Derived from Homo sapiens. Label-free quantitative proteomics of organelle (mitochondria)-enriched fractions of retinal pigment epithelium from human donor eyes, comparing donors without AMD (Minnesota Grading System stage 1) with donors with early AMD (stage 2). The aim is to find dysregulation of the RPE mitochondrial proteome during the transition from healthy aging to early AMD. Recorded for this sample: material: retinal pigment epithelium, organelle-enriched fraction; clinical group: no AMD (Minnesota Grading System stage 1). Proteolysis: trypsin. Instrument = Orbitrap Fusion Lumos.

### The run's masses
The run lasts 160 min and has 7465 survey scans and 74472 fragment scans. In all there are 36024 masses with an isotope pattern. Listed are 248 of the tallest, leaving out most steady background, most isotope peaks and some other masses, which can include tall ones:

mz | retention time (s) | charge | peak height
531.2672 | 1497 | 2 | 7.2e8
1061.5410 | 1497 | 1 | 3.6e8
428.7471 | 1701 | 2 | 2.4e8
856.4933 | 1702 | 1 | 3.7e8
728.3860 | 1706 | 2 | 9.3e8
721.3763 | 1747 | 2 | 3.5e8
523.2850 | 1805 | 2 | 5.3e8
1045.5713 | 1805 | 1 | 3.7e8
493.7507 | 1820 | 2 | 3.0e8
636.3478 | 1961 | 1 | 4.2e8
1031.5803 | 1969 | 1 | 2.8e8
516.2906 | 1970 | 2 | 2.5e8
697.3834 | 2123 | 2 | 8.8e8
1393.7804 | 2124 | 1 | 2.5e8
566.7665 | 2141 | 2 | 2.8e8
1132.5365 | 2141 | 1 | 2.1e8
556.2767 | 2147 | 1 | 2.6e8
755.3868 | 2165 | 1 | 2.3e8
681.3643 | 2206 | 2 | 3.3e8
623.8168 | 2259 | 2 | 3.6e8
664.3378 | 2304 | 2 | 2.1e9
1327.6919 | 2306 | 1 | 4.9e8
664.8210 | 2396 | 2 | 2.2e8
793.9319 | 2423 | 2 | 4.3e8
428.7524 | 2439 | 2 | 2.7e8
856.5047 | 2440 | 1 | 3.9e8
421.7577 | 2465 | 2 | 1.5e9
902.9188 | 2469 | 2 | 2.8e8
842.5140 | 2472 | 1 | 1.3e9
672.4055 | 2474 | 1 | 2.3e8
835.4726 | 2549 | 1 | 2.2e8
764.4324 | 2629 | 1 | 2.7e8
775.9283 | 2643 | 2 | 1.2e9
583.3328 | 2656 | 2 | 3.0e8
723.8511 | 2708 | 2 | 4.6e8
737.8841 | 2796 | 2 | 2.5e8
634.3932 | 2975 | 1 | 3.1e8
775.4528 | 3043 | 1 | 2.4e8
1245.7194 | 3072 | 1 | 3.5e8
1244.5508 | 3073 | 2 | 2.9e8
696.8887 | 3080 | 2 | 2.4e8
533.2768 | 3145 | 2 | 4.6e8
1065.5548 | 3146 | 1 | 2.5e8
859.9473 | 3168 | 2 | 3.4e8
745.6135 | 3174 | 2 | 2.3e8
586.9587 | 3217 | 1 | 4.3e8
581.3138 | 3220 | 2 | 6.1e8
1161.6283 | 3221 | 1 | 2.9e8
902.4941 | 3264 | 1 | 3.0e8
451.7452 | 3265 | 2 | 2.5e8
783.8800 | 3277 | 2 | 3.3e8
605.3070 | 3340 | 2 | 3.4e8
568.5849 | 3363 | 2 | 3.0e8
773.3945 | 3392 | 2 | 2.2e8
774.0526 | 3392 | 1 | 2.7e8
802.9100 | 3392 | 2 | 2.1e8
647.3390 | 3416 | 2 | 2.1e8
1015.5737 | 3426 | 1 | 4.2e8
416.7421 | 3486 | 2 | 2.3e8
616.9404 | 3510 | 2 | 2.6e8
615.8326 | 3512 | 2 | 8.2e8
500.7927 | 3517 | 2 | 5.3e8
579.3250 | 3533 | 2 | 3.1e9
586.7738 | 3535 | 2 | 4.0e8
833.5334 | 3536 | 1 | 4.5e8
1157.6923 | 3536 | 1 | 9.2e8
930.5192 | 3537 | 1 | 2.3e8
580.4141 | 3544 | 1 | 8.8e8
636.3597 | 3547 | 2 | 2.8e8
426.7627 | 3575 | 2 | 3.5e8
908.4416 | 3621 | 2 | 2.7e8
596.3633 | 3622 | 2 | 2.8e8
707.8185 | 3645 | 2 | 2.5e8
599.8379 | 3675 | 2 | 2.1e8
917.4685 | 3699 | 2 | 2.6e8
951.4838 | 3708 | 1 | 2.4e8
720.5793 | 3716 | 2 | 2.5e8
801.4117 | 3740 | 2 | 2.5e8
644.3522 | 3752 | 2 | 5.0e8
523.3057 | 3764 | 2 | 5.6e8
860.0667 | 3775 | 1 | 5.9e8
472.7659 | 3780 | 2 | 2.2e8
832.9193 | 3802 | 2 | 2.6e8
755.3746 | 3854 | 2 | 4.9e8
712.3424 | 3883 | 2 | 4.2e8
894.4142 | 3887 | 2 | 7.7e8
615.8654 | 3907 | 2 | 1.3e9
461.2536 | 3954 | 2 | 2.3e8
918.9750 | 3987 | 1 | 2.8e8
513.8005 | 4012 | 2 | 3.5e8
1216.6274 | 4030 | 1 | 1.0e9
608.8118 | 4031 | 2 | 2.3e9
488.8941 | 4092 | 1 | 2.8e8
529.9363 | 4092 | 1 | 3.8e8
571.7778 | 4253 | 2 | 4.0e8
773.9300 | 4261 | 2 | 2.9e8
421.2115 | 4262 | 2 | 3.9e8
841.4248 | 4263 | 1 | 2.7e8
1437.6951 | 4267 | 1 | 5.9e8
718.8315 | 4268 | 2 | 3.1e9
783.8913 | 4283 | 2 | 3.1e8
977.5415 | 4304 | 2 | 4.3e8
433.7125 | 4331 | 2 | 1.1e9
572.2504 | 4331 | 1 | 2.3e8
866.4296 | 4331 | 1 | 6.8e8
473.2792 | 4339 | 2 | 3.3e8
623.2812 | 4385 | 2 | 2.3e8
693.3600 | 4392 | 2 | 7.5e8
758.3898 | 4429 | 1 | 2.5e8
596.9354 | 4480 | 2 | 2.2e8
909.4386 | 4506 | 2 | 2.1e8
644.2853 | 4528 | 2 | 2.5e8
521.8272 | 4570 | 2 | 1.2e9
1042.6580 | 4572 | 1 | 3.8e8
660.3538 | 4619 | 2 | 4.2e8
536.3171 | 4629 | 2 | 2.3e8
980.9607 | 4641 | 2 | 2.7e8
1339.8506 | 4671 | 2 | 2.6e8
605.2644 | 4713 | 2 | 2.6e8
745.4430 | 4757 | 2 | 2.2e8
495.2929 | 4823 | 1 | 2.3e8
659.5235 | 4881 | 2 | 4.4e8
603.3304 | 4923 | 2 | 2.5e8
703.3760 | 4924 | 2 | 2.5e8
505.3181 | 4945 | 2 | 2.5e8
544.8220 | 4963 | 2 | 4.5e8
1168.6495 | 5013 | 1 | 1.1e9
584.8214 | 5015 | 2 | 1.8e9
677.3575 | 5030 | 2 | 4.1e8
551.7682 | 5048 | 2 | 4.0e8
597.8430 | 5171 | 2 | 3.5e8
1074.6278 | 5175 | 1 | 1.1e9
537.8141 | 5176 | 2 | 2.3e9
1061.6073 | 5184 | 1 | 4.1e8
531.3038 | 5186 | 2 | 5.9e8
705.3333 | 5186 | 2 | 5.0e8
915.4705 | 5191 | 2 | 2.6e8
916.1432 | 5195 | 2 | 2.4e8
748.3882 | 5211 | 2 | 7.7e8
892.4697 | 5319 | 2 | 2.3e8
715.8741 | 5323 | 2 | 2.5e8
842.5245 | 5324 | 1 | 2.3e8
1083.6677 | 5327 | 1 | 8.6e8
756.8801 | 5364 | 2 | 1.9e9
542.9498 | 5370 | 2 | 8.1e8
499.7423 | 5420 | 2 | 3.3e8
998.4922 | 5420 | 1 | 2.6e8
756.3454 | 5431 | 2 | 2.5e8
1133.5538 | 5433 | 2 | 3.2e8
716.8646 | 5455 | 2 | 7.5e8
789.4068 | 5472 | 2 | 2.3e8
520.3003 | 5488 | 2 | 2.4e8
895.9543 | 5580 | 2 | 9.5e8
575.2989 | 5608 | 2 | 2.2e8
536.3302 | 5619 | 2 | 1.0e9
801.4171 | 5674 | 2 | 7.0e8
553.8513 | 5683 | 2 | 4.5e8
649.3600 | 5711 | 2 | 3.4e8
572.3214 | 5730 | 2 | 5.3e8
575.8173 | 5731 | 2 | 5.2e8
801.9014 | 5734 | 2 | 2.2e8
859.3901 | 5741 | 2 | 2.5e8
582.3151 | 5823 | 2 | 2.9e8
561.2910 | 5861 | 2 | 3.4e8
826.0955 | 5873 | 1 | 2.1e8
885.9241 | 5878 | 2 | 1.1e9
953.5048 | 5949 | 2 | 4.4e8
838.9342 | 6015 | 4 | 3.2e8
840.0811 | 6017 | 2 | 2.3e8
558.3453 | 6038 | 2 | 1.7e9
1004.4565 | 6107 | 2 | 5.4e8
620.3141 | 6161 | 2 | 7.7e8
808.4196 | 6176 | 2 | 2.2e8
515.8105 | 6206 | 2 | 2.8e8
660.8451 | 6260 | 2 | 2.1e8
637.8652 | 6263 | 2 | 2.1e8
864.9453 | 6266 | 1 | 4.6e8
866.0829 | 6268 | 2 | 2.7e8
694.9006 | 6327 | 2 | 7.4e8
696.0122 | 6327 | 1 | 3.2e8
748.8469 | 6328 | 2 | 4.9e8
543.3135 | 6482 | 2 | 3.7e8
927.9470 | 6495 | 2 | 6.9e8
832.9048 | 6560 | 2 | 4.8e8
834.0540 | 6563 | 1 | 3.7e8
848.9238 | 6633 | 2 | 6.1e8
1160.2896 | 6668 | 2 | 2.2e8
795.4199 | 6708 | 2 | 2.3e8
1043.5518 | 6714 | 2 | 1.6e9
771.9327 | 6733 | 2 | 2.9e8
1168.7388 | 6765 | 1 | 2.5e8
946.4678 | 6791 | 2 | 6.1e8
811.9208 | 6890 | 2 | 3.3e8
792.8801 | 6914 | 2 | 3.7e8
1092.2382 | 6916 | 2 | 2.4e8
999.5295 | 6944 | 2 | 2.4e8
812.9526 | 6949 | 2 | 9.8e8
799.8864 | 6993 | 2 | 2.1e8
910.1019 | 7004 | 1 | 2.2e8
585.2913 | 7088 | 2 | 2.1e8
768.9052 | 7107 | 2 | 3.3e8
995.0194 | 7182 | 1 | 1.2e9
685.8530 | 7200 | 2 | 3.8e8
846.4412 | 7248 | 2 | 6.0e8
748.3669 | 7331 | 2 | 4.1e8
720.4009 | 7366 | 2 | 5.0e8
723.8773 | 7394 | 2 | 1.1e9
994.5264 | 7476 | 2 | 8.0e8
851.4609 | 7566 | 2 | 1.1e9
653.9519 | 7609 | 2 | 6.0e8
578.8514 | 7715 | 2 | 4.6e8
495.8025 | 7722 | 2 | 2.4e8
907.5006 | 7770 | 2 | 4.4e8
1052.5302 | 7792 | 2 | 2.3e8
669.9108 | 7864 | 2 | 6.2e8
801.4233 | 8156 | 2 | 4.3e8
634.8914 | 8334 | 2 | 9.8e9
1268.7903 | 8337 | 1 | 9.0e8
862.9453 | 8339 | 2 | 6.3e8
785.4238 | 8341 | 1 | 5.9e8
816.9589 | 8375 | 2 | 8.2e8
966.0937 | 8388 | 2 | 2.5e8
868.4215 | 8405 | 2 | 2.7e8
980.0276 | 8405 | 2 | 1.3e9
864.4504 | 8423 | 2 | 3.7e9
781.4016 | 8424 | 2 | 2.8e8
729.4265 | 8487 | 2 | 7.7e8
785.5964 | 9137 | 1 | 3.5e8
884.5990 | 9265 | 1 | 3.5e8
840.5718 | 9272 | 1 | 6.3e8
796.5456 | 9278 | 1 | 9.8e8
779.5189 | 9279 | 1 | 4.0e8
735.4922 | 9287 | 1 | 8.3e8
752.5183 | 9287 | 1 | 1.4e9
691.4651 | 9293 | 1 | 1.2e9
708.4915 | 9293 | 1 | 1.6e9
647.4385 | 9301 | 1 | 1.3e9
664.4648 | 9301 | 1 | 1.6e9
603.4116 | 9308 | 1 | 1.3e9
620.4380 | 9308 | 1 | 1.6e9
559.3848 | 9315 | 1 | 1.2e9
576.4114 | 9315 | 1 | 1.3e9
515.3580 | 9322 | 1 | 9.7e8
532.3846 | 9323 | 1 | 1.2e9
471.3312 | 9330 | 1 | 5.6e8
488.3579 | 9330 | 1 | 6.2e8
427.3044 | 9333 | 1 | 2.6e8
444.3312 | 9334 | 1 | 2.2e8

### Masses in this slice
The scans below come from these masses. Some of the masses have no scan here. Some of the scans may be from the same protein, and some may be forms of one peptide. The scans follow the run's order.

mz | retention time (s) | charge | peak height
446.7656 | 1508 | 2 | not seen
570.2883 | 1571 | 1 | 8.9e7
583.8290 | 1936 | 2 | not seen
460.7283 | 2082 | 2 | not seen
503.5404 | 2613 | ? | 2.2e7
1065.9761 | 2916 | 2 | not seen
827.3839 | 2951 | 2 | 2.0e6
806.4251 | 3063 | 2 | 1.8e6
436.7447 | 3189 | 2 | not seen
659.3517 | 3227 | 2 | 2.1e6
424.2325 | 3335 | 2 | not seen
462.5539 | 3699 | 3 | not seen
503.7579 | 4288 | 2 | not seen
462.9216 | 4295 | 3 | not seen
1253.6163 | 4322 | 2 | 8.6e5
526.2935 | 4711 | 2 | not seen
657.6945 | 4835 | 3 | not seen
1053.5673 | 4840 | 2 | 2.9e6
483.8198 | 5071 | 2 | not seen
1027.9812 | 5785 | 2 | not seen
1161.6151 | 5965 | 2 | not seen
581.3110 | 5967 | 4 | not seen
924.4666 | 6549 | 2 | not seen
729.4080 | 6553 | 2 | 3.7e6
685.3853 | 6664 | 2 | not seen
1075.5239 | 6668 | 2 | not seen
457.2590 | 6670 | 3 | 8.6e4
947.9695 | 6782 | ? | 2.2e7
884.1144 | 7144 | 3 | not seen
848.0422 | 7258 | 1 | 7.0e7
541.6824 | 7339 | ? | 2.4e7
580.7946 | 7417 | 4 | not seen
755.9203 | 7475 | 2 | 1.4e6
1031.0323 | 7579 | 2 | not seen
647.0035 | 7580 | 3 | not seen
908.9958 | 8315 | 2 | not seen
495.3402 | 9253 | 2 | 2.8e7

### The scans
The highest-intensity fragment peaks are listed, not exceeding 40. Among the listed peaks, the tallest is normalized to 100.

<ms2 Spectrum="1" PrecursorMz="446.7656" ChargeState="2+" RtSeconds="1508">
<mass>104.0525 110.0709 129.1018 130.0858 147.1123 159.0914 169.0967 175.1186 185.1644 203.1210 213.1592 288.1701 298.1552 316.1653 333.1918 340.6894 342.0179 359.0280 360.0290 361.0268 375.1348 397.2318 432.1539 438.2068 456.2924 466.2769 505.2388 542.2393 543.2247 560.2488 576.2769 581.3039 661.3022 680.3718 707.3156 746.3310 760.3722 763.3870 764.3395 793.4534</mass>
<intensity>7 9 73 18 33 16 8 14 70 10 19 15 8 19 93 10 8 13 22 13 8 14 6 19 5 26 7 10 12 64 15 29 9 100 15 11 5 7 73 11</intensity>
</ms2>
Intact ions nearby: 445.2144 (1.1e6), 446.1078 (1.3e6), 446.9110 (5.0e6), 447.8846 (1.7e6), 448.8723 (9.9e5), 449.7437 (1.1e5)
Identified fragments: 175.1186 -> y1 | 185.1644 -> a2 | 213.1592 -> b2 | 340.6894 -> y5 2+ | 397.2318 -> y6 2+ | 466.2769 -> y3 | 581.3039 -> y4 | 680.3718 -> y5 | 793.4534 -> y6
Interpretation: VIVDKYR (prob. 0.99)
Protein: 2',3'-cyclic-nucleotide 3'-phosphodiesterase (CNP, P09543)
Apparently also in the isolation window: KGMAGDWK [z=2] - 147.1123 -> y1 | 333.1918 -> y2 | 505.2388 -> y4 | 560.2488 -> b6 | 576.2769 -> y5 | 707.3156 -> y6 | 746.3310 -> b7 | 764.3395 -> y7

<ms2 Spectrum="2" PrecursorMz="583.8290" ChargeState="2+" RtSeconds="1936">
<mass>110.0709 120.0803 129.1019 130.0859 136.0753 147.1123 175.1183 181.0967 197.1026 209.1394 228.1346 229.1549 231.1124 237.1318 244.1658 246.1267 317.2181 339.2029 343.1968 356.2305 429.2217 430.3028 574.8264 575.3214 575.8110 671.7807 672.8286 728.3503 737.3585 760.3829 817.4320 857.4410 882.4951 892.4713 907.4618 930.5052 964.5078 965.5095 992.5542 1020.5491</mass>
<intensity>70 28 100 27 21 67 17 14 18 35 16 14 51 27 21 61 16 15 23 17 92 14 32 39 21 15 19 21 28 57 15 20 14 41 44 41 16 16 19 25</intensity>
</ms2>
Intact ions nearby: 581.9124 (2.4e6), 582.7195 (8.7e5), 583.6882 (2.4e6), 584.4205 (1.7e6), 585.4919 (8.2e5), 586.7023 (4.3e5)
Identified fragments: 129.1019 -> y1-H2O | 130.0859 -> y1-NH3 | 147.1123 -> y1 | 317.2181 -> y3 | 430.3028 -> y4 | 574.8264 -> p-H2O 2+ | 575.3214 -> p-NH3 2+ | 737.3585 -> b6 | 882.4951 -> y8 | 907.4618 -> b8 | 992.5542 -> a9 | 1020.5491 -> b9
Interpretation: QRPEPELGLK (prob. 0.99)
Protein: Solute carrier family 38 member 10 (SLC38A10, Q9HBR0)

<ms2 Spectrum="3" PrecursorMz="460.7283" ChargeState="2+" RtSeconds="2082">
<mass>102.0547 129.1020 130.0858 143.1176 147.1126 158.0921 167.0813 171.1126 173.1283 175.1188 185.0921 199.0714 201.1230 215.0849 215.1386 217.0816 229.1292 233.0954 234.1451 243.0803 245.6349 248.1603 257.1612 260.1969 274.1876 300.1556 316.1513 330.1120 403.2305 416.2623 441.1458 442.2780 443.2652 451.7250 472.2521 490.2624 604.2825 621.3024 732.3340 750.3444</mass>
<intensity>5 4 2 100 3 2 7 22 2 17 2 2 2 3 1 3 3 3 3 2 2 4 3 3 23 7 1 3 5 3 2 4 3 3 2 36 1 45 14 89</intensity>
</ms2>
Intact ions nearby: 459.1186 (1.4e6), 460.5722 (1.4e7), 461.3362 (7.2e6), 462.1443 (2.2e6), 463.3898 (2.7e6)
Identified fragments: 102.0547 -> E immonium | 143.1176 -> a2 | 158.0921 -> y1-NH3 | 171.1126 -> b2 | 175.1188 -> y1 | 199.0714 -> int(SE-H2O) | 217.0816 -> int(SE) | 245.6349 -> y4 2+ | 257.1612 -> y2-NH3 | 274.1876 -> y2 | 300.1556 -> b3 | 316.1513 -> int(SEV) | 403.2305 -> y3 | 451.7250 -> p-H2O 2+ | 472.2521 -> y4-H2O | 490.2624 -> y4 | 604.2825 -> y5-NH3 | 621.3024 -> y5 | 732.3340 -> y6-H2O | 750.3444 -> y6
Interpretation: GIEMSEVR (prob. 0.99)
Protein: Dihydrolipoyl dehydrogenase, mitochondrial (DLD, P09622)

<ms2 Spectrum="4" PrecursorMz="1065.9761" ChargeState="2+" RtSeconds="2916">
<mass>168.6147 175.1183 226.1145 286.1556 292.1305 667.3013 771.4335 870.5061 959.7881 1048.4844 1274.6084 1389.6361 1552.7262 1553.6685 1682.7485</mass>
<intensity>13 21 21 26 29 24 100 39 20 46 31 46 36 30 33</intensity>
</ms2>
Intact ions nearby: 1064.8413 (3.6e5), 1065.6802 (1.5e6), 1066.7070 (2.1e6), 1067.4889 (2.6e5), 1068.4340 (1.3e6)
Identified fragments: 175.1183 -> y1 | 292.1305 -> int(YQ) | 771.4335 -> y6 | 870.5061 -> y7 | 1274.6084 -> y11 | 1389.6361 -> y12 | 1552.7262 -> y13
Interpretation: SAYQEYDSDSDVPEELKR (prob. 0.90)
Protein: Syndetin (VPS50, Q96JG6)

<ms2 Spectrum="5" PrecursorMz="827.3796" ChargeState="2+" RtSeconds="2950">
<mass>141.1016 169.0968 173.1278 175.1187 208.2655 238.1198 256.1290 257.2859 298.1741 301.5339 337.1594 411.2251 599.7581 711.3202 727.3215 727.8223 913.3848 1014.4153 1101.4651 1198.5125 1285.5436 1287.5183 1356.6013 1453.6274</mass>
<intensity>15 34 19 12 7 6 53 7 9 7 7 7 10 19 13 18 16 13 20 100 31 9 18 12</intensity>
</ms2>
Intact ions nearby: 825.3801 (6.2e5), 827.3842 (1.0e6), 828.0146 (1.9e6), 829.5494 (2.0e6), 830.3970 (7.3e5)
Identified fragments: 141.1016 -> int(PA-CO) | 169.0968 -> int(PA) | 173.1278 -> a2 | 175.1187 -> y1 | 238.1198 -> int(PAS-H2O) | 256.1290 -> int(PAS) | 298.1741 -> b3 | 599.7581 -> y10 2+ | 711.3202 -> y5 | 727.3215 -> y13 2+ | 727.8223 -> y13 2+ isotope | 913.3848 -> y7 | 1014.4153 -> y8 | 1101.4651 -> y9 | 1198.5125 -> y10 | 1285.5436 -> y11 | 1356.6013 -> y12 | 1453.6274 -> y13
Interpretation: SLPASPSTSDFC[Carbamidomethyl]QTR (prob. 0.99)
Protein: Afadin- and alpha-actinin-binding protein (SSX2IP, Q9Y2D8)

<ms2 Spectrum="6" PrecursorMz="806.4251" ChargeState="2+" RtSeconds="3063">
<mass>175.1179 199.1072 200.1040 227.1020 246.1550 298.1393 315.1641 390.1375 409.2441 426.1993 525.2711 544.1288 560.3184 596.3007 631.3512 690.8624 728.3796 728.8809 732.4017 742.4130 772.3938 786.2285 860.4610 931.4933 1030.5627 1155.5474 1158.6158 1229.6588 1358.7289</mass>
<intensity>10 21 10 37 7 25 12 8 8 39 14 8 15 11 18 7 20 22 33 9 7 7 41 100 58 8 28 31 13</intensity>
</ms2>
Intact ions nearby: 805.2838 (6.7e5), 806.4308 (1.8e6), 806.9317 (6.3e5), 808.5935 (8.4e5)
Identified fragments: 175.1179 -> y1 | 199.1072 -> int(PE-CO) | 200.1040 -> int(AQ) | 227.1020 -> int(PE) | 246.1550 -> y2 | 298.1393 -> int(PEA) | 315.1641 -> int(GSGL) | 426.1993 -> int(PEAQ) | 560.3184 -> y6 | 596.3007 -> int(PEAQVA) | 631.3512 -> y7 | 728.3796 -> y15 2+ | 728.8809 -> y15 2+ isotope | 732.4017 -> y8 | 860.4610 -> y9 | 931.4933 -> y10 | 1030.5627 -> y11 | 1158.6158 -> y12 | 1229.6588 -> y13 | 1358.7289 -> y14
Interpretation: GVPEAQVAQTAGSGLAR (prob. 0.99)
Protein: Phospholipid-transporting ATPase ABCA7 (ABCA7, Q8IZY2)

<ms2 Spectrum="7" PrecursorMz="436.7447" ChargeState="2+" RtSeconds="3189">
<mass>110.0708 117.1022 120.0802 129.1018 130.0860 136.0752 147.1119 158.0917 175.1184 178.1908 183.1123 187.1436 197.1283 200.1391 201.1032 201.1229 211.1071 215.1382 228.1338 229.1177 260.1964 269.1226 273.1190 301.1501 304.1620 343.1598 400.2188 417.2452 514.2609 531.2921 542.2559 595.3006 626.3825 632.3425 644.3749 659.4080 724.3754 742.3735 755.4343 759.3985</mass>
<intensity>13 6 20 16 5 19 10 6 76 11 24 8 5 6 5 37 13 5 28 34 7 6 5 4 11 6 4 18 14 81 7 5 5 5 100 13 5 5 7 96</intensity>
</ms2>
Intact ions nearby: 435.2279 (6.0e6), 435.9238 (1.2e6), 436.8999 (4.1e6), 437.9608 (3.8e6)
Identified fragments: 158.0917 -> y1-NH3 | 175.1184 -> y1 | 200.1391 -> int(IN-CO) | 201.1229 -> a2 | 211.1071 -> b2-H2O | 228.1338 -> int(IN) | 229.1177 -> b2 | 304.1620 -> y2 | 343.1598 -> int(DIN) | 400.2188 -> y3-NH3 | 417.2452 -> y3 | 514.2609 -> y4-NH3 | 531.2921 -> y4 | 644.3749 -> y5 | 742.3735 -> y6-NH3 | 759.3985 -> y6
Interpretation: LDINLER (prob. 0.99)
Protein: Coiled-coil domain-containing protein 90B, mitochondrial (CCDC90B, Q9GZT6)

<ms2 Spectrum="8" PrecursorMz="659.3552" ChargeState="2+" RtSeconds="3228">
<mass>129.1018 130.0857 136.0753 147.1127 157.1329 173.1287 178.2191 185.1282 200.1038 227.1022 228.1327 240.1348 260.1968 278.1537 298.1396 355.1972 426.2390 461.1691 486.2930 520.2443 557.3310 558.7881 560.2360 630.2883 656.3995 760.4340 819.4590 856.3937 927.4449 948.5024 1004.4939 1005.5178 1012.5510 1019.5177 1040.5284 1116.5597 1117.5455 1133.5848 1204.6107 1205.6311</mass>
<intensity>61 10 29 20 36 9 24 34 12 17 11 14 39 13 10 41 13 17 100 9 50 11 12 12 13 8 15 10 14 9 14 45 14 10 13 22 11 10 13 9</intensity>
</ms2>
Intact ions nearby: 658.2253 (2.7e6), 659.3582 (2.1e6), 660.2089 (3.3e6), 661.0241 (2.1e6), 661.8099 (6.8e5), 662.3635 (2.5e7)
Identified fragments: 136.0753 -> Y immonium | 157.1329 -> a2 | 185.1282 -> b2 | 200.1038 -> int(AQ) | 227.1022 -> int(PE) | 260.1968 -> y2 | 298.1396 -> int(APE) | 355.1972 -> int(PEK) | 486.2930 -> y4 | 557.3310 -> y5 | 558.7881 -> y10-NH3 2+ | 656.3995 -> y6 | 819.4590 -> y7 | 948.5024 -> y8 | 1005.5178 -> y9 | 1116.5597 -> y10-NH3 | 1133.5848 -> y10 | 1204.6107 -> y11
Interpretation: LAQGEYVAPEKI (prob. 0.99)
Protein: Long-chain-fatty-acid--CoA ligase 6 (ACSL6, Q9UKU0)

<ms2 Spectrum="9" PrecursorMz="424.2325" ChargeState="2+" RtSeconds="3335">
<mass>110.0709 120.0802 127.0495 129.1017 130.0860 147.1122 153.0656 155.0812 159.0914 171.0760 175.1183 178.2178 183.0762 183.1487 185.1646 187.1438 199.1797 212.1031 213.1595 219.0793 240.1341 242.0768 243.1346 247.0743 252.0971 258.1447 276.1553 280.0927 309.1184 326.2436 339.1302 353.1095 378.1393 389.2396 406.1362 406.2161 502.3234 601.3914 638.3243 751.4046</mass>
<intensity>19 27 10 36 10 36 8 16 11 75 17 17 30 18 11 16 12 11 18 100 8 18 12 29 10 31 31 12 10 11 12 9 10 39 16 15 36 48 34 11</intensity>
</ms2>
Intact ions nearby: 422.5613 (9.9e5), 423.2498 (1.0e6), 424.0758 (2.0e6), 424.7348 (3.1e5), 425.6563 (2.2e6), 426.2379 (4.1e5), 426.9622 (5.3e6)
Identified fragments: 129.1017 -> y1-H2O | 130.0860 -> y1-NH3 | 147.1122 -> y1 | 185.1646 -> int(VI-CO) | 213.1595 -> int(VI) | 219.0793 -> a2 | 243.1346 -> int(LE) | 247.0743 -> b2 | 258.1447 -> y2-H2O | 276.1553 -> y2 | 326.2436 -> int(VIL) | 389.2396 -> y3 | 502.3234 -> y4 | 601.3914 -> y5
Interpretation: DMVILEK (prob. 0.95)
Protein: Coiled-coil domain-containing protein 90B, mitochondrial (CCDC90B, Q9GZT6) (or a close relative)

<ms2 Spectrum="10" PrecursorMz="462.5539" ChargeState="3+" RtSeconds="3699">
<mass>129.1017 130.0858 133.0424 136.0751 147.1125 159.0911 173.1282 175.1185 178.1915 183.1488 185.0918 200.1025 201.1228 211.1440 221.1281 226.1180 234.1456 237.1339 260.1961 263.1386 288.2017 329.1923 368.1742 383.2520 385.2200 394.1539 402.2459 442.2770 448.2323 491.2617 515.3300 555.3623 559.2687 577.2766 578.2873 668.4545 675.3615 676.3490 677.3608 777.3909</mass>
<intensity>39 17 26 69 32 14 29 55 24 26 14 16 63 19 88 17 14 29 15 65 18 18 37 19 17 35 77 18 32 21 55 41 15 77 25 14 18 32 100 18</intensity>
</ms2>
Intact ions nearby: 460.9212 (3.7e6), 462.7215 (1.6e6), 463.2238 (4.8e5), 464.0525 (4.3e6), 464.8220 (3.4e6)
Identified fragments: 133.0424 -> C(cam) immonium | 175.1185 -> y1 | 237.1339 -> b2 | 288.2017 -> y2 | 368.1742 -> b3 | 385.2200 -> y3-NH3 | 402.2459 -> y3 | 515.3300 -> y4 | 675.3615 -> y5
Interpretation: VHMPMDC[Carbamidomethyl]INIR (prob. 0.99)
Protein: Pleckstrin homology domain-containing family B member 2 (PLEKHB2, Q96CS7)

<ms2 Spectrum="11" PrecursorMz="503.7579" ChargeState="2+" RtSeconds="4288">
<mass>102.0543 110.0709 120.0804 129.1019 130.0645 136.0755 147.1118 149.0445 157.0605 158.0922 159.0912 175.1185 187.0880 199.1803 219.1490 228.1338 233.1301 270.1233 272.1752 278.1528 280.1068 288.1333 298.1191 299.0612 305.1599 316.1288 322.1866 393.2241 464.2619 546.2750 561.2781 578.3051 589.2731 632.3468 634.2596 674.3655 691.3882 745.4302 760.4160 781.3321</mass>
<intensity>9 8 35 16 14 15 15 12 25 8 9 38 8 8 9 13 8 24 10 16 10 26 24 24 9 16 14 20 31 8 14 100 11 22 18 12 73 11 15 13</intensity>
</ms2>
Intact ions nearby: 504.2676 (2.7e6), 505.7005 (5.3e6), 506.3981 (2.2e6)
Identified fragments: 102.0543 -> a1 | 120.0804 -> F immonium | 158.0922 -> y1-NH3 | 159.0912 -> W immonium | 175.1185 -> y1 | 228.1338 -> int(IN) | 288.1333 -> a2 | 298.1191 -> b2-H2O | 305.1599 -> y2-NH3 | 316.1288 -> b2 | 322.1866 -> y2 | 393.2241 -> y3 | 464.2619 -> y4 | 561.2781 -> y5-NH3 | 578.3051 -> y5 | 674.3655 -> y6-NH3 | 691.3882 -> y6
Interpretation: EWINAAFR (prob. 0.99)
Protein: Conserved oligomeric Golgi complex subunit 7 (COG7, P83436)

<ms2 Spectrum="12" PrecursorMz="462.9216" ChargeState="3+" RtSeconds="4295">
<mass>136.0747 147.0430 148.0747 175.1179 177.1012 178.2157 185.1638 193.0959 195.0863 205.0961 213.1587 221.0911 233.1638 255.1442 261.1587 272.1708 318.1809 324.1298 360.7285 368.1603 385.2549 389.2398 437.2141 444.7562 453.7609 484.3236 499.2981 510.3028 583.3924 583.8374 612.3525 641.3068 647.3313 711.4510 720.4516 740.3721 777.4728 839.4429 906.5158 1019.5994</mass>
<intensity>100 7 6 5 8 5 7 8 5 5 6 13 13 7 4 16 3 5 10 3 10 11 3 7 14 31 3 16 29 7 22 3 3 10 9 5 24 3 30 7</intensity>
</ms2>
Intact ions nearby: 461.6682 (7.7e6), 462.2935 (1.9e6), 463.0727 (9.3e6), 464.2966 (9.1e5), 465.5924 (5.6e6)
Identified fragments: 136.0747 -> Y immonium | 175.1179 -> y1 | 177.1012 -> int(GF-CO) | 185.1638 -> int(VI-CO) | 193.0959 -> a2 | 195.0863 -> int(GH) | 205.0961 -> int(GF) | 213.1587 -> int(VI) | 221.0911 -> b2 | 233.1638 -> int(FI-CO) | 255.1442 -> y2-NH3 | 261.1587 -> int(FI) | 272.1708 -> y2 | 318.1809 -> int(GFI) | 324.1298 -> int(EGH) | 360.7285 -> y6 2+ | 368.1603 -> b3 | 385.2549 -> y3 | 389.2398 -> y7 2+ | 437.2141 -> int(IEGH) | 444.7562 -> y8-H2O 2+ | 453.7609 -> y8 2+ | 484.3236 -> y4 | 510.3028 -> y9 2+ | 583.3924 -> y5 | 583.8374 -> y10 2+ | 612.3525 -> y11 2+ | 720.4516 -> y6 | 777.4728 -> y7 | 906.5158 -> y8 | 1019.5994 -> y9
Interpretation: YGFIEGHVVIPR (prob. 0.99)
Protein: CD44 antigen (CD44, P16070)

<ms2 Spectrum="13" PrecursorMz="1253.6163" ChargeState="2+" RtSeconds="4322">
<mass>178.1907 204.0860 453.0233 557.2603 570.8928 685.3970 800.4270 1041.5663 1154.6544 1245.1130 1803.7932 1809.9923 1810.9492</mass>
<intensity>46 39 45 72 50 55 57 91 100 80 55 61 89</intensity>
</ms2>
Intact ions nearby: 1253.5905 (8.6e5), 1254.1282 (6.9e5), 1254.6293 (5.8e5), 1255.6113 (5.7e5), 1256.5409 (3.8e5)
Identified fragments: 557.2603 -> int(PSEDK) | 685.3970 -> y6 | 800.4270 -> y7 | 1041.5663 -> y9 | 1154.6544 -> y10 | 1245.1130 -> p-NH3 2+ | 1803.7932 -> b16-H2O | 1809.9923 -> y16
Interpretation: EYTESSPSEDKVIQLDTNVPVR (prob. 0.60) or none of these (prob. 0.40)
Protein: Intermembrane lipid transfer protein VPS13A (VPS13A, Q96RL7), if the peptide is right

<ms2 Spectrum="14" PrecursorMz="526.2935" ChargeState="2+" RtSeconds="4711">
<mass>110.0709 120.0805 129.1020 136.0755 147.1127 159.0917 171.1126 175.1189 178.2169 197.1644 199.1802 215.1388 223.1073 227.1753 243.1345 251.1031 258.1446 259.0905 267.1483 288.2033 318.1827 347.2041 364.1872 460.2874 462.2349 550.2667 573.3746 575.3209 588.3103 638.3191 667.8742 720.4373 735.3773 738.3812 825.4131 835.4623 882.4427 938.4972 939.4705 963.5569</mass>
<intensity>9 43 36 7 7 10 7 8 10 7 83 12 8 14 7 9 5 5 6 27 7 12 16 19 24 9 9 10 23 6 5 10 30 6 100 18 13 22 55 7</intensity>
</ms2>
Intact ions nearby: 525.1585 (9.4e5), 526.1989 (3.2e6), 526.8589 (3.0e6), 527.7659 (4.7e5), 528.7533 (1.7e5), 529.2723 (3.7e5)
Identified fragments: 129.1020 -> y1-H2O | 136.0755 -> Y immonium | 147.1127 -> y1 | 159.0917 -> W immonium | 199.1802 -> a2 | 227.1753 -> b2 | 258.1446 -> y2-H2O | 364.1872 -> int(ISY) | 462.2349 -> y3 | 550.2667 -> int(SYLW) | 575.3209 -> y4 | 738.3812 -> y5 | 825.4131 -> y6 | 938.4972 -> y7
Interpretation: IISYLWEK (prob. 0.99)
Protein: Dyslexia-associated protein KIAA0319-like protein (KIAA0319L, Q8IZA0)
Apparently also in the isolation window: IGFFQGDIR [z=2] - 171.1126 -> b2 | 175.1189 -> y1 | 288.2033 -> y2 | 318.1827 -> b3 | 588.3103 -> y5 | 735.3773 -> y6 | 882.4427 -> y7 | 939.4705 -> y8

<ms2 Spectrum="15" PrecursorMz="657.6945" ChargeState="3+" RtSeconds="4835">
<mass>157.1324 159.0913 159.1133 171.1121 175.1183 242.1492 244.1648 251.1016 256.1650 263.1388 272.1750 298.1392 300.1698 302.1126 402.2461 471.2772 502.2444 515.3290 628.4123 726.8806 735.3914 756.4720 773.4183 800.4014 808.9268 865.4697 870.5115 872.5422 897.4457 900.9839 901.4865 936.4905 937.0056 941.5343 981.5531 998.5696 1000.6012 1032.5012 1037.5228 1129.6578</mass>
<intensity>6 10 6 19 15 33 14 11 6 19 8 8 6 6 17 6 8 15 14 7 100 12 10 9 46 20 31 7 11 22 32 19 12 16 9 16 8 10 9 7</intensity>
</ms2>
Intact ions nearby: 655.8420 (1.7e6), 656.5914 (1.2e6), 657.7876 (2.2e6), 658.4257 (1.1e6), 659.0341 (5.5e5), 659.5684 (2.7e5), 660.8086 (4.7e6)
Identified fragments: 171.1121 -> b2 | 175.1183 -> y1 | 242.1492 -> b3 | 256.1650 -> int(AAL) | 726.8806 -> y13-NH3 2+ | 735.3914 -> y13 2+ | 800.4014 -> y14-NH3 2+ | 808.9268 -> y14 2+ | 865.4697 -> y15 2+ | 900.9839 -> y16 2+ | 901.4865 -> y16 2+ isotope | 936.4905 -> y17 2+ | 1032.5012 -> y9
Interpretation: VAALFPALRPGGFQAHYR (prob. 0.90)
Protein: Sequestosome-1 (SQSTM1, Q13501)
Apparently also in the isolation window: DYTYEELLNR [z=2] - 402.2461 -> y3 | 515.3290 -> y4 | 773.4183 -> y6 | 1037.5228 -> y8

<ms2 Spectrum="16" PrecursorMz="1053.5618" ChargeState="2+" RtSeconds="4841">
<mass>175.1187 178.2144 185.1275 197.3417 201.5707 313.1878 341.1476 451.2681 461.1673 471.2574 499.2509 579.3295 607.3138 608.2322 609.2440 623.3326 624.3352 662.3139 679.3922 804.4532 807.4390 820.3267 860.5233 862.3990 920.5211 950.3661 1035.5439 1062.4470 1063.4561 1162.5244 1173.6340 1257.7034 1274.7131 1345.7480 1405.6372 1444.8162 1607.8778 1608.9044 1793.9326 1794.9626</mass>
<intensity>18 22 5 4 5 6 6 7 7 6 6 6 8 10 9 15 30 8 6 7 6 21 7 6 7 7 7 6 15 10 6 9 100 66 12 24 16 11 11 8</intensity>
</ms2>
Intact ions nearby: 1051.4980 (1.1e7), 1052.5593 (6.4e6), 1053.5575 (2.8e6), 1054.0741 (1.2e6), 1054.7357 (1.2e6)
Relative to scan 8, the neutral mass is about 788.41 Da heavier. The peaks in common include that scan's b2. Shifted by that mass: that scan's y4 to 1274.7131 (y10 here), y5 to 1345.7480 (y11 here), y6 to 1444.8162 (y12 here), y7 to 1607.8778 (y13 here), y9 to 1793.9326 (y15 here).
Identified fragments: 175.1187 -> y1 | 185.1275 -> b2 | 313.1878 -> b3 | 451.2681 -> y3 | 471.2574 -> a5 | 499.2509 -> b5 | 662.3139 -> b6 | 804.4532 -> y13 2+ | 807.4390 -> y6 | 920.5211 -> y7 | 1274.7131 -> y10 | 1345.7480 -> y11 | 1444.8162 -> y12 | 1607.8778 -> y13 | 1793.9326 -> y15
Interpretation: LAQGEYVAPEKIENIYIR (prob. 0.99)
Protein: Long-chain-fatty-acid--CoA ligase 6 (ACSL6, Q9UKU0)

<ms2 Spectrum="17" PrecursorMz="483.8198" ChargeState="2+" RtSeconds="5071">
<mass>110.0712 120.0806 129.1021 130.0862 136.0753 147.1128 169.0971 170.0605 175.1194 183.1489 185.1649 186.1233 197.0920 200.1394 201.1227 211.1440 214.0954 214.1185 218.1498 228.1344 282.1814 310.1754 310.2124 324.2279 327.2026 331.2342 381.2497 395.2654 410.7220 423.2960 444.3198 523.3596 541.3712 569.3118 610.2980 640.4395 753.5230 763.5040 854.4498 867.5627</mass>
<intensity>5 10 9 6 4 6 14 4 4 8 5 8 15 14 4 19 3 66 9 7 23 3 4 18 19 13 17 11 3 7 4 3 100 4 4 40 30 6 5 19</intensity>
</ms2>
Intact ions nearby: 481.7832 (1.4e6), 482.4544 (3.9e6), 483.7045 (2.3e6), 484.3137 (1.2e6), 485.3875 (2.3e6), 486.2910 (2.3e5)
Identified fragments: 129.1021 -> y1-H2O | 130.0862 -> y1-NH3 | 147.1128 -> y1 | 183.1489 -> int(PL-CO) | 186.1233 -> a2 | 197.0920 -> b2-NH3 | 200.1394 -> y2-H2O | 201.1227 -> y2-NH3 | 211.1440 -> int(PL) | 214.1185 -> b2 | 218.1498 -> y2 | 228.1344 -> int(NI) | 310.1754 -> b3-NH3 | 310.2124 -> int(IVP) | 324.2279 -> int(PLI) | 327.2026 -> b3 | 331.2342 -> y3 | 395.2654 -> int(PLIA) | 423.2960 -> int(IVPL) | 444.3198 -> y4 | 541.3712 -> y5 | 640.4395 -> y6 | 753.5230 -> y7 | 867.5627 -> y8
Interpretation: VNIVPLIAK (prob. 0.95) or VNIVPILAK (prob. 0.05)
Protein: Septin-5 (SEPTIN5, Q99719) (or a close relative)

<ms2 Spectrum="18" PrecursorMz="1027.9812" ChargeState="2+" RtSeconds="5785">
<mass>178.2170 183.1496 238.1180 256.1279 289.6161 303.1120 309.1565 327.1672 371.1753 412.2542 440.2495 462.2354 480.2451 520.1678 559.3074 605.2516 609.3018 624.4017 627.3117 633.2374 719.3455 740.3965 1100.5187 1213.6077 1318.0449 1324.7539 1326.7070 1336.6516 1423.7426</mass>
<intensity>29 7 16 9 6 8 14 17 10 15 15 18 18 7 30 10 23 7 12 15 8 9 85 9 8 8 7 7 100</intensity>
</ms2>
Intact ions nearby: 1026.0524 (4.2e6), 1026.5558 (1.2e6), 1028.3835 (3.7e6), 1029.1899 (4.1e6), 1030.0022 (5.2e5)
Identified fragments: no ion series assigned
Interpretation: none found
Part of the spectrum fits: C[Carbamidomethyl]AAC[Carbamidomethyl]GLPILPPEGSDETIR [z=2] - 303.1120 -> b3 | 520.1678 -> b5 | 1100.5187 -> y10 | 1213.6077 -> y11 | 1423.7426 -> y13

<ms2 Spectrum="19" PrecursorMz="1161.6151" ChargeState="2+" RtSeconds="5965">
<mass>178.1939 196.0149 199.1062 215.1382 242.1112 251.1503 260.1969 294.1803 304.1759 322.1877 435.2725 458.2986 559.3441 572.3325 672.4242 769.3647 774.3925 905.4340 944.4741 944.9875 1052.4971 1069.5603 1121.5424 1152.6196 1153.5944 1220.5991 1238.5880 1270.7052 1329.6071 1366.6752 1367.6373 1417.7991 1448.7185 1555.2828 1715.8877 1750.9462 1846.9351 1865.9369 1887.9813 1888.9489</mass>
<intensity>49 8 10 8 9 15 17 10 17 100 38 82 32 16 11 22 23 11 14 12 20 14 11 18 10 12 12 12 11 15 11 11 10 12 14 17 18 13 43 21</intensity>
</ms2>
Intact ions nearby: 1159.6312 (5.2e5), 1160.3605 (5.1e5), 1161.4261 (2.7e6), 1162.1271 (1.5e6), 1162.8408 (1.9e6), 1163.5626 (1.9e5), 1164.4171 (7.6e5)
Identified fragments: 199.1062 -> int(TP) | 215.1382 -> int(LT) | 251.1503 -> int(IH) | 260.1969 -> y2 | 304.1759 -> b3-H2O | 322.1877 -> b3 | 435.2725 -> b4 | 458.2986 -> y4 | 559.3441 -> y5 | 572.3325 -> b5 | 672.4242 -> y6 | 769.3647 -> b14 2+ | 774.3925 -> b7 | 905.4340 -> b8 | 944.4741 -> y17 2+ | 1052.4971 -> b9 | 1069.5603 -> y19 2+ | 1152.6196 -> p-H2O 2+ | 1220.5991 -> b11-H2O | 1238.5880 -> b11 | 1366.6752 -> b12 | 1417.7991 -> y13 | 1846.9351 -> b17-H2O | 1887.9813 -> y17
Interpretation: AIHIHSDMFSVQNGLLTPTLK (prob. 0.99)
Protein: Long-chain-fatty-acid--CoA ligase 6 (ACSL6, Q9UKU0)

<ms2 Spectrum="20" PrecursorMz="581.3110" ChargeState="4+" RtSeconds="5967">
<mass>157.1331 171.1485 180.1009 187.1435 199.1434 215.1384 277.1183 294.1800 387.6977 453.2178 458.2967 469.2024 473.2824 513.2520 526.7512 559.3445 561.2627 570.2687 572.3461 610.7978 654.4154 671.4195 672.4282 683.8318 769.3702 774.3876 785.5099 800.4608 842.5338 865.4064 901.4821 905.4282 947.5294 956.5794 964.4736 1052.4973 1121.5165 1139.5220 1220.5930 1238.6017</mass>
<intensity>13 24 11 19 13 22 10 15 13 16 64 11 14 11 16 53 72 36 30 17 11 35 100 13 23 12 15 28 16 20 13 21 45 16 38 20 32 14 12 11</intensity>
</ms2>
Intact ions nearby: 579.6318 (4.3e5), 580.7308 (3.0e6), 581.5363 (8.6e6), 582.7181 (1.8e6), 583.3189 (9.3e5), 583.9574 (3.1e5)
The same neutral mass as scan 19, at another charge and at about the same time. Shared peaks include that scan's b7, b8, b9, b11, b14 2+, y4, y5 and y6.
Identified fragments: 157.1331 -> a2 | 387.6977 -> b7 2+ | 453.2178 -> b8 2+ | 458.2967 -> y4 | 526.7512 -> b9 2+ | 559.3445 -> y5 | 561.2627 -> b10-H2O 2+ | 570.2687 -> b10 2+ | 610.7978 -> b11-H2O 2+ | 654.4154 -> y6-H2O | 672.4282 -> y6 | 683.8318 -> b12 2+ | 769.3702 -> b14 2+ | 774.3876 -> b7 | 785.5099 -> y7 | 842.5338 -> y8 | 905.4282 -> b8 | 956.5794 -> y9 | 1052.4973 -> b9 | 1121.5165 -> b10-H2O | 1139.5220 -> b10 | 1220.5930 -> b11-H2O | 1238.6017 -> b11
Interpretation: AIHIHSDMFSVQNGLLTPTLK (prob. 0.99)
Protein: Long-chain-fatty-acid--CoA ligase 6 (ACSL6, Q9UKU0)
Apparently also in the isolation window: LTFEVVNLAR [z=2] - 215.1384 -> b2 | 473.2824 -> y4 | 671.4195 -> y6 | 800.4608 -> y7 | 947.5294 -> y8

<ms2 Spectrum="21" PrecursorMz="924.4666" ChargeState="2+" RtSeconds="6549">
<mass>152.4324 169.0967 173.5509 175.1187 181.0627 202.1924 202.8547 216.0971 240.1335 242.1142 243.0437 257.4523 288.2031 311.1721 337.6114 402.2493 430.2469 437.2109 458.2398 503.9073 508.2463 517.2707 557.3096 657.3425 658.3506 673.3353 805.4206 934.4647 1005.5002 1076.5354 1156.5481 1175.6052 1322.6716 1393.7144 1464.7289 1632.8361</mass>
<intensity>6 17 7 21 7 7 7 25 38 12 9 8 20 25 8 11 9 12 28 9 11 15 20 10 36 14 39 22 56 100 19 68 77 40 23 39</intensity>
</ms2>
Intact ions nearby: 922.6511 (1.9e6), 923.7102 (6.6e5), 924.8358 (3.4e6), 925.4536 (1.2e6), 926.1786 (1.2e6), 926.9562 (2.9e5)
Identified fragments: 169.0967 -> int(PA) | 175.1187 -> y1 | 216.0971 -> b2 | 240.1335 -> int(PAA) | 242.1142 -> int(P[Oxidation]GA) | 288.2031 -> y2 | 311.1721 -> int(PAAA) | 437.2109 -> b5-H2O | 458.2398 -> int(PAAAF) | 508.2463 -> b6-H2O | 557.3096 -> int(PAAAFV) | 658.3506 -> y6 | 673.3353 -> b7 | 805.4206 -> y7 | 934.4647 -> y8 | 1005.5002 -> y9 | 1076.5354 -> y10 | 1175.6052 -> y11 | 1322.6716 -> y12 | 1393.7144 -> y13 | 1632.8361 -> y16
Interpretation: SQPAAAFVAAEFP[Oxidation]GAELR (prob. 0.70) or none of these (prob. 0.30)
Protein: Phospholipid-transporting ATPase ABCA7 (ABCA7, Q8IZY2), if the peptide is right

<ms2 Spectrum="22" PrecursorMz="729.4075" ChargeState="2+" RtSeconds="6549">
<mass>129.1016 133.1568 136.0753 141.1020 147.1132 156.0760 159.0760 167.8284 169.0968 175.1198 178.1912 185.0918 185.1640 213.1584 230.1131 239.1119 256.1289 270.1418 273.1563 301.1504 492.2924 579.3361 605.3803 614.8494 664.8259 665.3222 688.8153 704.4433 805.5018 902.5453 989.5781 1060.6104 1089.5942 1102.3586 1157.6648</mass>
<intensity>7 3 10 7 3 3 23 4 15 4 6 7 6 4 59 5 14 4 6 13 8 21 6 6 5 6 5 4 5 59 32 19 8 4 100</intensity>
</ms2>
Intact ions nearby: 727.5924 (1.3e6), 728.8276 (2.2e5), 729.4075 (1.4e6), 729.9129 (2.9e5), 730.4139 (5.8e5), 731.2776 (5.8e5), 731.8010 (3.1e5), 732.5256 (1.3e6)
Identified fragments: 141.1020 -> int(AP-CO) | 159.0760 -> b2 | 169.0968 -> int(AP) | 175.1198 -> y1 | 185.0918 -> int(SP) | 185.1640 -> int(VL-CO) | 213.1584 -> int(VL) | 230.1131 -> b3 | 256.1289 -> int(PAS) | 273.1563 -> a4 | 301.1504 -> b4 | 492.2924 -> y4 | 579.3361 -> y11 2+ | 605.3803 -> y5 | 614.8494 -> y12 2+ | 704.4433 -> y6 | 902.5453 -> y8 | 989.5781 -> y9 | 1060.6104 -> y10 | 1157.6648 -> y11
Interpretation: TGAAPASPTVLGFLR (prob. 0.99)
Protein: Long-chain-fatty-acid--CoA ligase 6 (ACSL6, Q9UKU0)

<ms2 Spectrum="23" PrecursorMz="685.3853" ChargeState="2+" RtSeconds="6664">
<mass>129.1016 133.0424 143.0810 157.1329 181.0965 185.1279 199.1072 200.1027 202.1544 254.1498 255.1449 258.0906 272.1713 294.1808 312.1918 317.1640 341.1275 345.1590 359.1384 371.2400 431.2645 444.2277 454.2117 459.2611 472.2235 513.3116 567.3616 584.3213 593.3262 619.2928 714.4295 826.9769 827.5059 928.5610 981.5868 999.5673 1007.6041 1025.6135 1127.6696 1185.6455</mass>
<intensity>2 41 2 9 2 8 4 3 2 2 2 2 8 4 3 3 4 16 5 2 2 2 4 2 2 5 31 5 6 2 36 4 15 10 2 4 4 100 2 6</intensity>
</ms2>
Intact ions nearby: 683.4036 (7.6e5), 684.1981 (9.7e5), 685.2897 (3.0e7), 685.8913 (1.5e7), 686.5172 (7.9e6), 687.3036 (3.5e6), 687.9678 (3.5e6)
Identified fragments: 133.0424 -> C(cam) immonium | 157.1329 -> a2 | 181.0965 -> int(PT-H2O) | 185.1279 -> b2 | 199.1072 -> int(PT) | 255.1449 -> y2-NH3 | 258.0906 -> int(C[Carbamidomethyl]P) | 272.1713 -> y2 | 294.1808 -> int(PTI-H2O) | 312.1918 -> int(PTI) | 317.1640 -> a3 | 341.1275 -> int(C[Carbamidomethyl]PT-H2O) | 345.1590 -> b3 | 359.1384 -> int(C[Carbamidomethyl]PT) | 371.2400 -> y3 | 459.2611 -> int(PTIF) | 472.2235 -> int(LC[Carbamidomethyl]PT) | 513.3116 -> y9 2+ | 567.3616 -> y5 | 584.3213 -> y10-H2O 2+ | 593.3262 -> y10 2+ | 714.4295 -> y6 | 827.5059 -> y7 | 928.5610 -> y8 | 1007.6041 -> y9-H2O | 1025.6135 -> y9 | 1185.6455 -> y10
Interpretation: ALC[Carbamidomethyl]PTIFPVVPR (prob. 0.99)
Protein: Long-chain-fatty-acid--CoA ligase 6 (ACSL6, Q9UKU0)

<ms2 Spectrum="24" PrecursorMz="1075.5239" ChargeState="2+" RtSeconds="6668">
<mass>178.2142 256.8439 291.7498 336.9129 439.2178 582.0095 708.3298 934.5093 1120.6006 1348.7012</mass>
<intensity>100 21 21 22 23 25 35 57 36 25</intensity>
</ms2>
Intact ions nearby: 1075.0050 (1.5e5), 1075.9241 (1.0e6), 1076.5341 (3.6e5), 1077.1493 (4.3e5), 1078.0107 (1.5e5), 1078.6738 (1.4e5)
Identified fragments: 708.3298 -> y6 | 934.5093 -> y8 | 1120.6006 -> y9 | 1348.7012 -> y11
Interpretation: ITENASDADLWLLNSC[Carbamidomethyl]TVK (prob. 0.60) or none of these (prob. 0.40)
Protein: Threonylcarbamoyladenosine tRNA methylthiotransferase (CDKAL1, Q5VV42), if the peptide is right

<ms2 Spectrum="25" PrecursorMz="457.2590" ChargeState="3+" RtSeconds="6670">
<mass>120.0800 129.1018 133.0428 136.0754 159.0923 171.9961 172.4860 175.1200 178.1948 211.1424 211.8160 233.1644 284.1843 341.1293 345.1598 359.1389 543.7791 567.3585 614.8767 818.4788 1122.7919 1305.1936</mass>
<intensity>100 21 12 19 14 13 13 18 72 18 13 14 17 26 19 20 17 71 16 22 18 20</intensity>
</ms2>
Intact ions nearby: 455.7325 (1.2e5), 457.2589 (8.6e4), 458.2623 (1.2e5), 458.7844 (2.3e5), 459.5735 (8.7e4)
Identified fragments: 120.0800 -> F immonium | 133.0428 -> C(cam) immonium | 175.1200 -> y1 | 284.1843 -> y5 2+ | 341.1293 -> int(C[Carbamidomethyl]PT-H2O) | 345.1598 -> b3 | 359.1389 -> int(C[Carbamidomethyl]PT) | 567.3585 -> y5
Interpretation: ALC[Carbamidomethyl]PTIFPVVPR (prob. 0.90)
Protein: Long-chain-fatty-acid--CoA ligase 6 (ACSL6, Q9UKU0)

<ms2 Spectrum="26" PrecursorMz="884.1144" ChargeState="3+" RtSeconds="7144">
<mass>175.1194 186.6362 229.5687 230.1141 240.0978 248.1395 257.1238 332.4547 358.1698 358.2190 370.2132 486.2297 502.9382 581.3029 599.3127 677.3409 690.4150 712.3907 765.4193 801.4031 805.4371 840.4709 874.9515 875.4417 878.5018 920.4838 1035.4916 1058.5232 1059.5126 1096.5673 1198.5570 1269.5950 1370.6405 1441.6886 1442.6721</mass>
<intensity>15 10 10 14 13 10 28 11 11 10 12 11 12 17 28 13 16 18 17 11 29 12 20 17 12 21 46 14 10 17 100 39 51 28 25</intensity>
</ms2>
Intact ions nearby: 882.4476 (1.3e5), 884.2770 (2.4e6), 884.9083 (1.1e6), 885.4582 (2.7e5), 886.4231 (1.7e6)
Identified fragments: 175.1194 -> y1 | 230.1141 -> b2 | 257.1238 -> int(QQ) | 358.1698 -> b3 | 486.2297 -> b4 | 581.3029 -> b5-H2O | 599.3127 -> b5 | 690.4150 -> y6 | 712.3907 -> b6 | 805.4371 -> y7 | 840.4709 -> b7 | 920.4838 -> y8 | 1035.4916 -> y9 | 1096.5673 -> b9 | 1198.5570 -> y10 | 1269.5950 -> y11 | 1370.6405 -> y12 | 1441.6886 -> y13
Interpretation: TQQQLLQQQLATAYDDDTTSLLR (prob. 0.99)
Protein: Afadin- and alpha-actinin-binding protein (SSX2IP, Q9Y2D8)

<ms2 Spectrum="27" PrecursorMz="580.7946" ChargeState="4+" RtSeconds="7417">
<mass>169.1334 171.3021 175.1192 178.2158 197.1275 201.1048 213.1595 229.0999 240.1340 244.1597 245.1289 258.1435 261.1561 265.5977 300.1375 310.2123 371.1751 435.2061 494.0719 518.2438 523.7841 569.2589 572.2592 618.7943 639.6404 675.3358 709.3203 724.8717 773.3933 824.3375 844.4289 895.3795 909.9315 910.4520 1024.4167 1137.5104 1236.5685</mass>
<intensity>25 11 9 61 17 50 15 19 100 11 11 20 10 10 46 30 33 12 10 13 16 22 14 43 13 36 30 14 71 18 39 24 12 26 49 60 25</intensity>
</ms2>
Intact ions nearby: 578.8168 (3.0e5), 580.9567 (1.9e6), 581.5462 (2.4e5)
Identified fragments: 169.1334 -> int(PV-CO) | 175.1192 -> y1 | 197.1275 -> int(PV) | 201.1048 -> int(PM-CO) | 213.1595 -> int(VL) | 229.0999 -> int(PM) | 240.1340 -> b3-H2O | 245.1289 -> int(FP) | 258.1435 -> b3 | 300.1375 -> int(PMA) | 310.2123 -> int(PVL) | 371.1751 -> int(PMAA) | 435.2061 -> y3 | 569.2589 -> y9 2+ | 572.2592 -> y4 | 618.7943 -> y10 2+ | 675.3358 -> y11 2+ | 709.3203 -> y5 | 724.8717 -> y12 2+ | 773.3933 -> y13 2+ | 824.3375 -> y6 | 844.4289 -> y15 2+ | 895.3795 -> y7 | 1024.4167 -> y8 | 1137.5104 -> y9 | 1236.5685 -> y10
Interpretation: GSLFPMAAPVLVIEADHHMER (prob. 0.99)
Protein: Thymidine kinase 2, mitochondrial (TK2, O00142)

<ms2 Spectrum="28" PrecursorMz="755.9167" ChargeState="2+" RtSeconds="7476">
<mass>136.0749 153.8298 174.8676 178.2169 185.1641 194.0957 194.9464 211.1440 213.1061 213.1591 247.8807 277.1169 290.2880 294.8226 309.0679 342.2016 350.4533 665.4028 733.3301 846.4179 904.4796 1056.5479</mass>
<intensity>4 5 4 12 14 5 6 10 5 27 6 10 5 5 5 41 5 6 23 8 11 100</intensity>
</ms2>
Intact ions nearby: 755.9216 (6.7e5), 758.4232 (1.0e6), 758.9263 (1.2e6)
Identified fragments: 185.1641 -> a2 | 211.1440 -> int(IP) | 213.1591 -> b2 | 342.2016 -> b3 | 733.3301 -> y6 | 846.4179 -> y7 | 1056.5479 -> y9
Interpretation: VLEIPLLPENSMR (prob. 0.90)
Protein: Nuclear factor of activated T-cells, cytoplasmic 1 (NFATC1, O95644)

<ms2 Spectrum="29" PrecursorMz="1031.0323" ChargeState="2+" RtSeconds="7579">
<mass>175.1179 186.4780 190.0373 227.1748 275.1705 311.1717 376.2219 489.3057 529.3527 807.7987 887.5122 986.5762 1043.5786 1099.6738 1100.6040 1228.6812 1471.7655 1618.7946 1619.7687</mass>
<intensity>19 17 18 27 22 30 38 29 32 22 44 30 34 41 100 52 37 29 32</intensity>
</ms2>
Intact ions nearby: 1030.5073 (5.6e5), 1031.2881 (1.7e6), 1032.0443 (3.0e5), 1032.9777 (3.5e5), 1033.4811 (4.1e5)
Identified fragments: 175.1179 -> y1 | 227.1748 -> b2 | 529.3527 -> y4 | 986.5762 -> y8 | 1043.5786 -> y9 | 1100.6040 -> y10 | 1228.6812 -> y11 | 1471.7655 -> y13
Interpretation: LLFSEDQQGGSLEQLLQR (prob. 0.90)
Protein: SUN domain-containing protein 1 (SUN1, O94901)

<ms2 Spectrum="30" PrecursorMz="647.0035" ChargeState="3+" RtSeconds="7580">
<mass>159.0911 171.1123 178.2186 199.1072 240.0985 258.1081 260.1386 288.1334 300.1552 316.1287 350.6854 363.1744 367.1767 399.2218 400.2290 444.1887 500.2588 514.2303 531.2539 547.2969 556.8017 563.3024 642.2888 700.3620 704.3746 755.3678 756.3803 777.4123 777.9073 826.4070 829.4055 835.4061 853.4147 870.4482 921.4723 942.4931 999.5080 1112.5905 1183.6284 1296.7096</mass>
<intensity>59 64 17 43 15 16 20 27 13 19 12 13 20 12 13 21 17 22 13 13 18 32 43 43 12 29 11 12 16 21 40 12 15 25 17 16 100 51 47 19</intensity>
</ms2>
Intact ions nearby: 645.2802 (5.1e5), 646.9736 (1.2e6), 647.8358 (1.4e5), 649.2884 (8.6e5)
Identified fragments: 777.9073 -> y15 2+ | 826.4070 -> b8 | 829.4055 -> y7-NH3
Interpretation: VERSAEGPGLPTGVERER (prob. 0.60) or none of these (prob. 0.40)
Protein: Supervillin (SVIL, O95425), if the peptide is right

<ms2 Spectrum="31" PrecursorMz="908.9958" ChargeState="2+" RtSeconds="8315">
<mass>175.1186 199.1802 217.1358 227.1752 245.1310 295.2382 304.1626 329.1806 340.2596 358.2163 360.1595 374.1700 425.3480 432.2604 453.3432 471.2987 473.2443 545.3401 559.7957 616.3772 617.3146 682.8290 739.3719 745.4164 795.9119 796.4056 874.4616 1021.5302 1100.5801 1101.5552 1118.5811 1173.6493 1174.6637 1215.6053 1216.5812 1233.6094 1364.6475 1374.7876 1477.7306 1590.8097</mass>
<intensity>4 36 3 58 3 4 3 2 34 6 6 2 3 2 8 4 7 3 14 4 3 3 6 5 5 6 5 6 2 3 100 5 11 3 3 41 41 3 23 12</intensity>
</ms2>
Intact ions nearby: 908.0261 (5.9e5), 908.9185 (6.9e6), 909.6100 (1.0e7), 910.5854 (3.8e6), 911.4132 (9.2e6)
Identified fragments: 175.1186 -> y1 | 199.1802 -> a2 | 217.1358 -> int(LM-CO) | 227.1752 -> b2 | 245.1310 -> int(LM) | 304.1626 -> y2 | 340.2596 -> b3 | 358.2163 -> int(ILM) | 360.1595 -> int(LMD) | 374.1700 -> int(PFE) | 425.3480 -> a4 | 432.2604 -> y3 | 453.3432 -> b4 | 471.2987 -> int(IILM) | 473.2443 -> int(ILMD) | 545.3401 -> y4 | 559.7957 -> y9 2+ | 616.3772 -> y5 | 617.3146 -> y10 2+ | 682.8290 -> y11 2+ | 739.3719 -> y12 2+ | 745.4164 -> y6 | 795.9119 -> y13 2+ | 874.4616 -> y7 | 1021.5302 -> y8 | 1100.5801 -> y9-H2O | 1101.5552 -> y9-NH3 | 1118.5811 -> y9 | 1215.6053 -> y10-H2O | 1216.5812 -> y10-NH3 | 1233.6094 -> y10 | 1364.6475 -> y11 | 1477.7306 -> y12 | 1590.8097 -> y13
Interpretation: LIILMDPFEEALKER (prob. 0.99)
Protein: Long-chain-fatty-acid--CoA ligase 6 (ACSL6, Q9UKU0)

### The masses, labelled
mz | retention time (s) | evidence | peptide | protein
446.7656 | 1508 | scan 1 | VIVDKYR | CNP
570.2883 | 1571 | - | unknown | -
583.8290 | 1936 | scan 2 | QRPEPELGLK | SLC38A10
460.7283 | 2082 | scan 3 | GIEMSEVR | DLD
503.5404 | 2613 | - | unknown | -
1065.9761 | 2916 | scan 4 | SAYQEYDSDSDVPEELKR | VPS50
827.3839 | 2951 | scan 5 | SLPASPSTSDFC[Carbamidomethyl]QTR | SSX2IP
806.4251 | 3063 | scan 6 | GVPEAQVAQTAGSGLAR | ABCA7
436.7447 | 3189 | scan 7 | LDINLER | CCDC90B
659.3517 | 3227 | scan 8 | LAQGEYVAPEKI | ACSL6
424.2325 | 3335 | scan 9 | DMVILEK | CCDC90B (or a close relative)
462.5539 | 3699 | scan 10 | VHMPMDC[Carbamidomethyl]INIR | PLEKHB2
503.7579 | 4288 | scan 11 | EWINAAFR | COG7
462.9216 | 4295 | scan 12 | YGFIEGHVVIPR | CD44
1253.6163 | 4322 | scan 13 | EYTESSPSEDKVIQLDTNVPVR (uncertain) | VPS13A, if the peptide is right
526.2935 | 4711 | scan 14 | IISYLWEK | KIAA0319L
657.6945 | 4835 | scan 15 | VAALFPALRPGGFQAHYR | SQSTM1
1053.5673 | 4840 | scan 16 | LAQGEYVAPEKIENIYIR | ACSL6
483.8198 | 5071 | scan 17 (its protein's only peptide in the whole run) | VNIVPLIAK | SEPTIN5 (or a close relative) (rests on one peptide)
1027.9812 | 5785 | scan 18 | unknown | -
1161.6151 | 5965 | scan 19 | AIHIHSDMFSVQNGLLTPTLK | ACSL6
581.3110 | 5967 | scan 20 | AIHIHSDMFSVQNGLLTPTLK | ACSL6
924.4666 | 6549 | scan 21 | SQPAAAFVAAEFP[Oxidation]GAELR (uncertain) | ABCA7, if the peptide is right
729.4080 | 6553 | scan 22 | TGAAPASPTVLGFLR | ACSL6
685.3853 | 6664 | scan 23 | ALC[Carbamidomethyl]PTIFPVVPR | ACSL6
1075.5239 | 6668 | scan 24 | ITENASDADLWLLNSC[Carbamidomethyl]TVK (uncertain) | CDKAL1, if the peptide is right
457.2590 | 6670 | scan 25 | ALC[Carbamidomethyl]PTIFPVVPR | ACSL6
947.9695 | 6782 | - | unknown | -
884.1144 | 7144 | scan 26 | TQQQLLQQQLATAYDDDTTSLLR | SSX2IP
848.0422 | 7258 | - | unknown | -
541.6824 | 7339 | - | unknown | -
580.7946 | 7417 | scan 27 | GSLFPMAAPVLVIEADHHMER | TK2
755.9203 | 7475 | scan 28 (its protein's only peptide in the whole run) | VLEIPLLPENSMR | NFATC1 (rests on one peptide)
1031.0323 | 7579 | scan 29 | LLFSEDQQGGSLEQLLQR | SUN1
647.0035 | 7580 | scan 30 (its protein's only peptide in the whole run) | VERSAEGPGLPTGVERER (uncertain) | SVIL, if the peptide is right (rests on one peptide)
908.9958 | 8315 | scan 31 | LIILMDPFEEALKER | ACSL6
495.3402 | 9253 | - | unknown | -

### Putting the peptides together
- Scans 5 and 26: 2 peptides of Afadin- and alpha-actinin-binding protein (SSX2IP, Q9Y2D8). These scans cover residues 399-421 and 536-550 of its 614 residues.
- Scans 7 and 9: 2 peptides of Coiled-coil domain-containing protein 90B, mitochondrial (CCDC90B, Q9GZT6). These scans cover residues 125-131 and 168-174 of its 254 residues. 1 of the peptides could also come from a close relative.
- Scans 8, 16, 19, 20, 22, 23, 25 and 31: 6 peptides of Long-chain-fatty-acid--CoA ligase 6 (ACSL6, Q9UKU0). These scans cover residues 223-237, 357-368, 433-447, 562-579 and 655-675 of its 697 residues.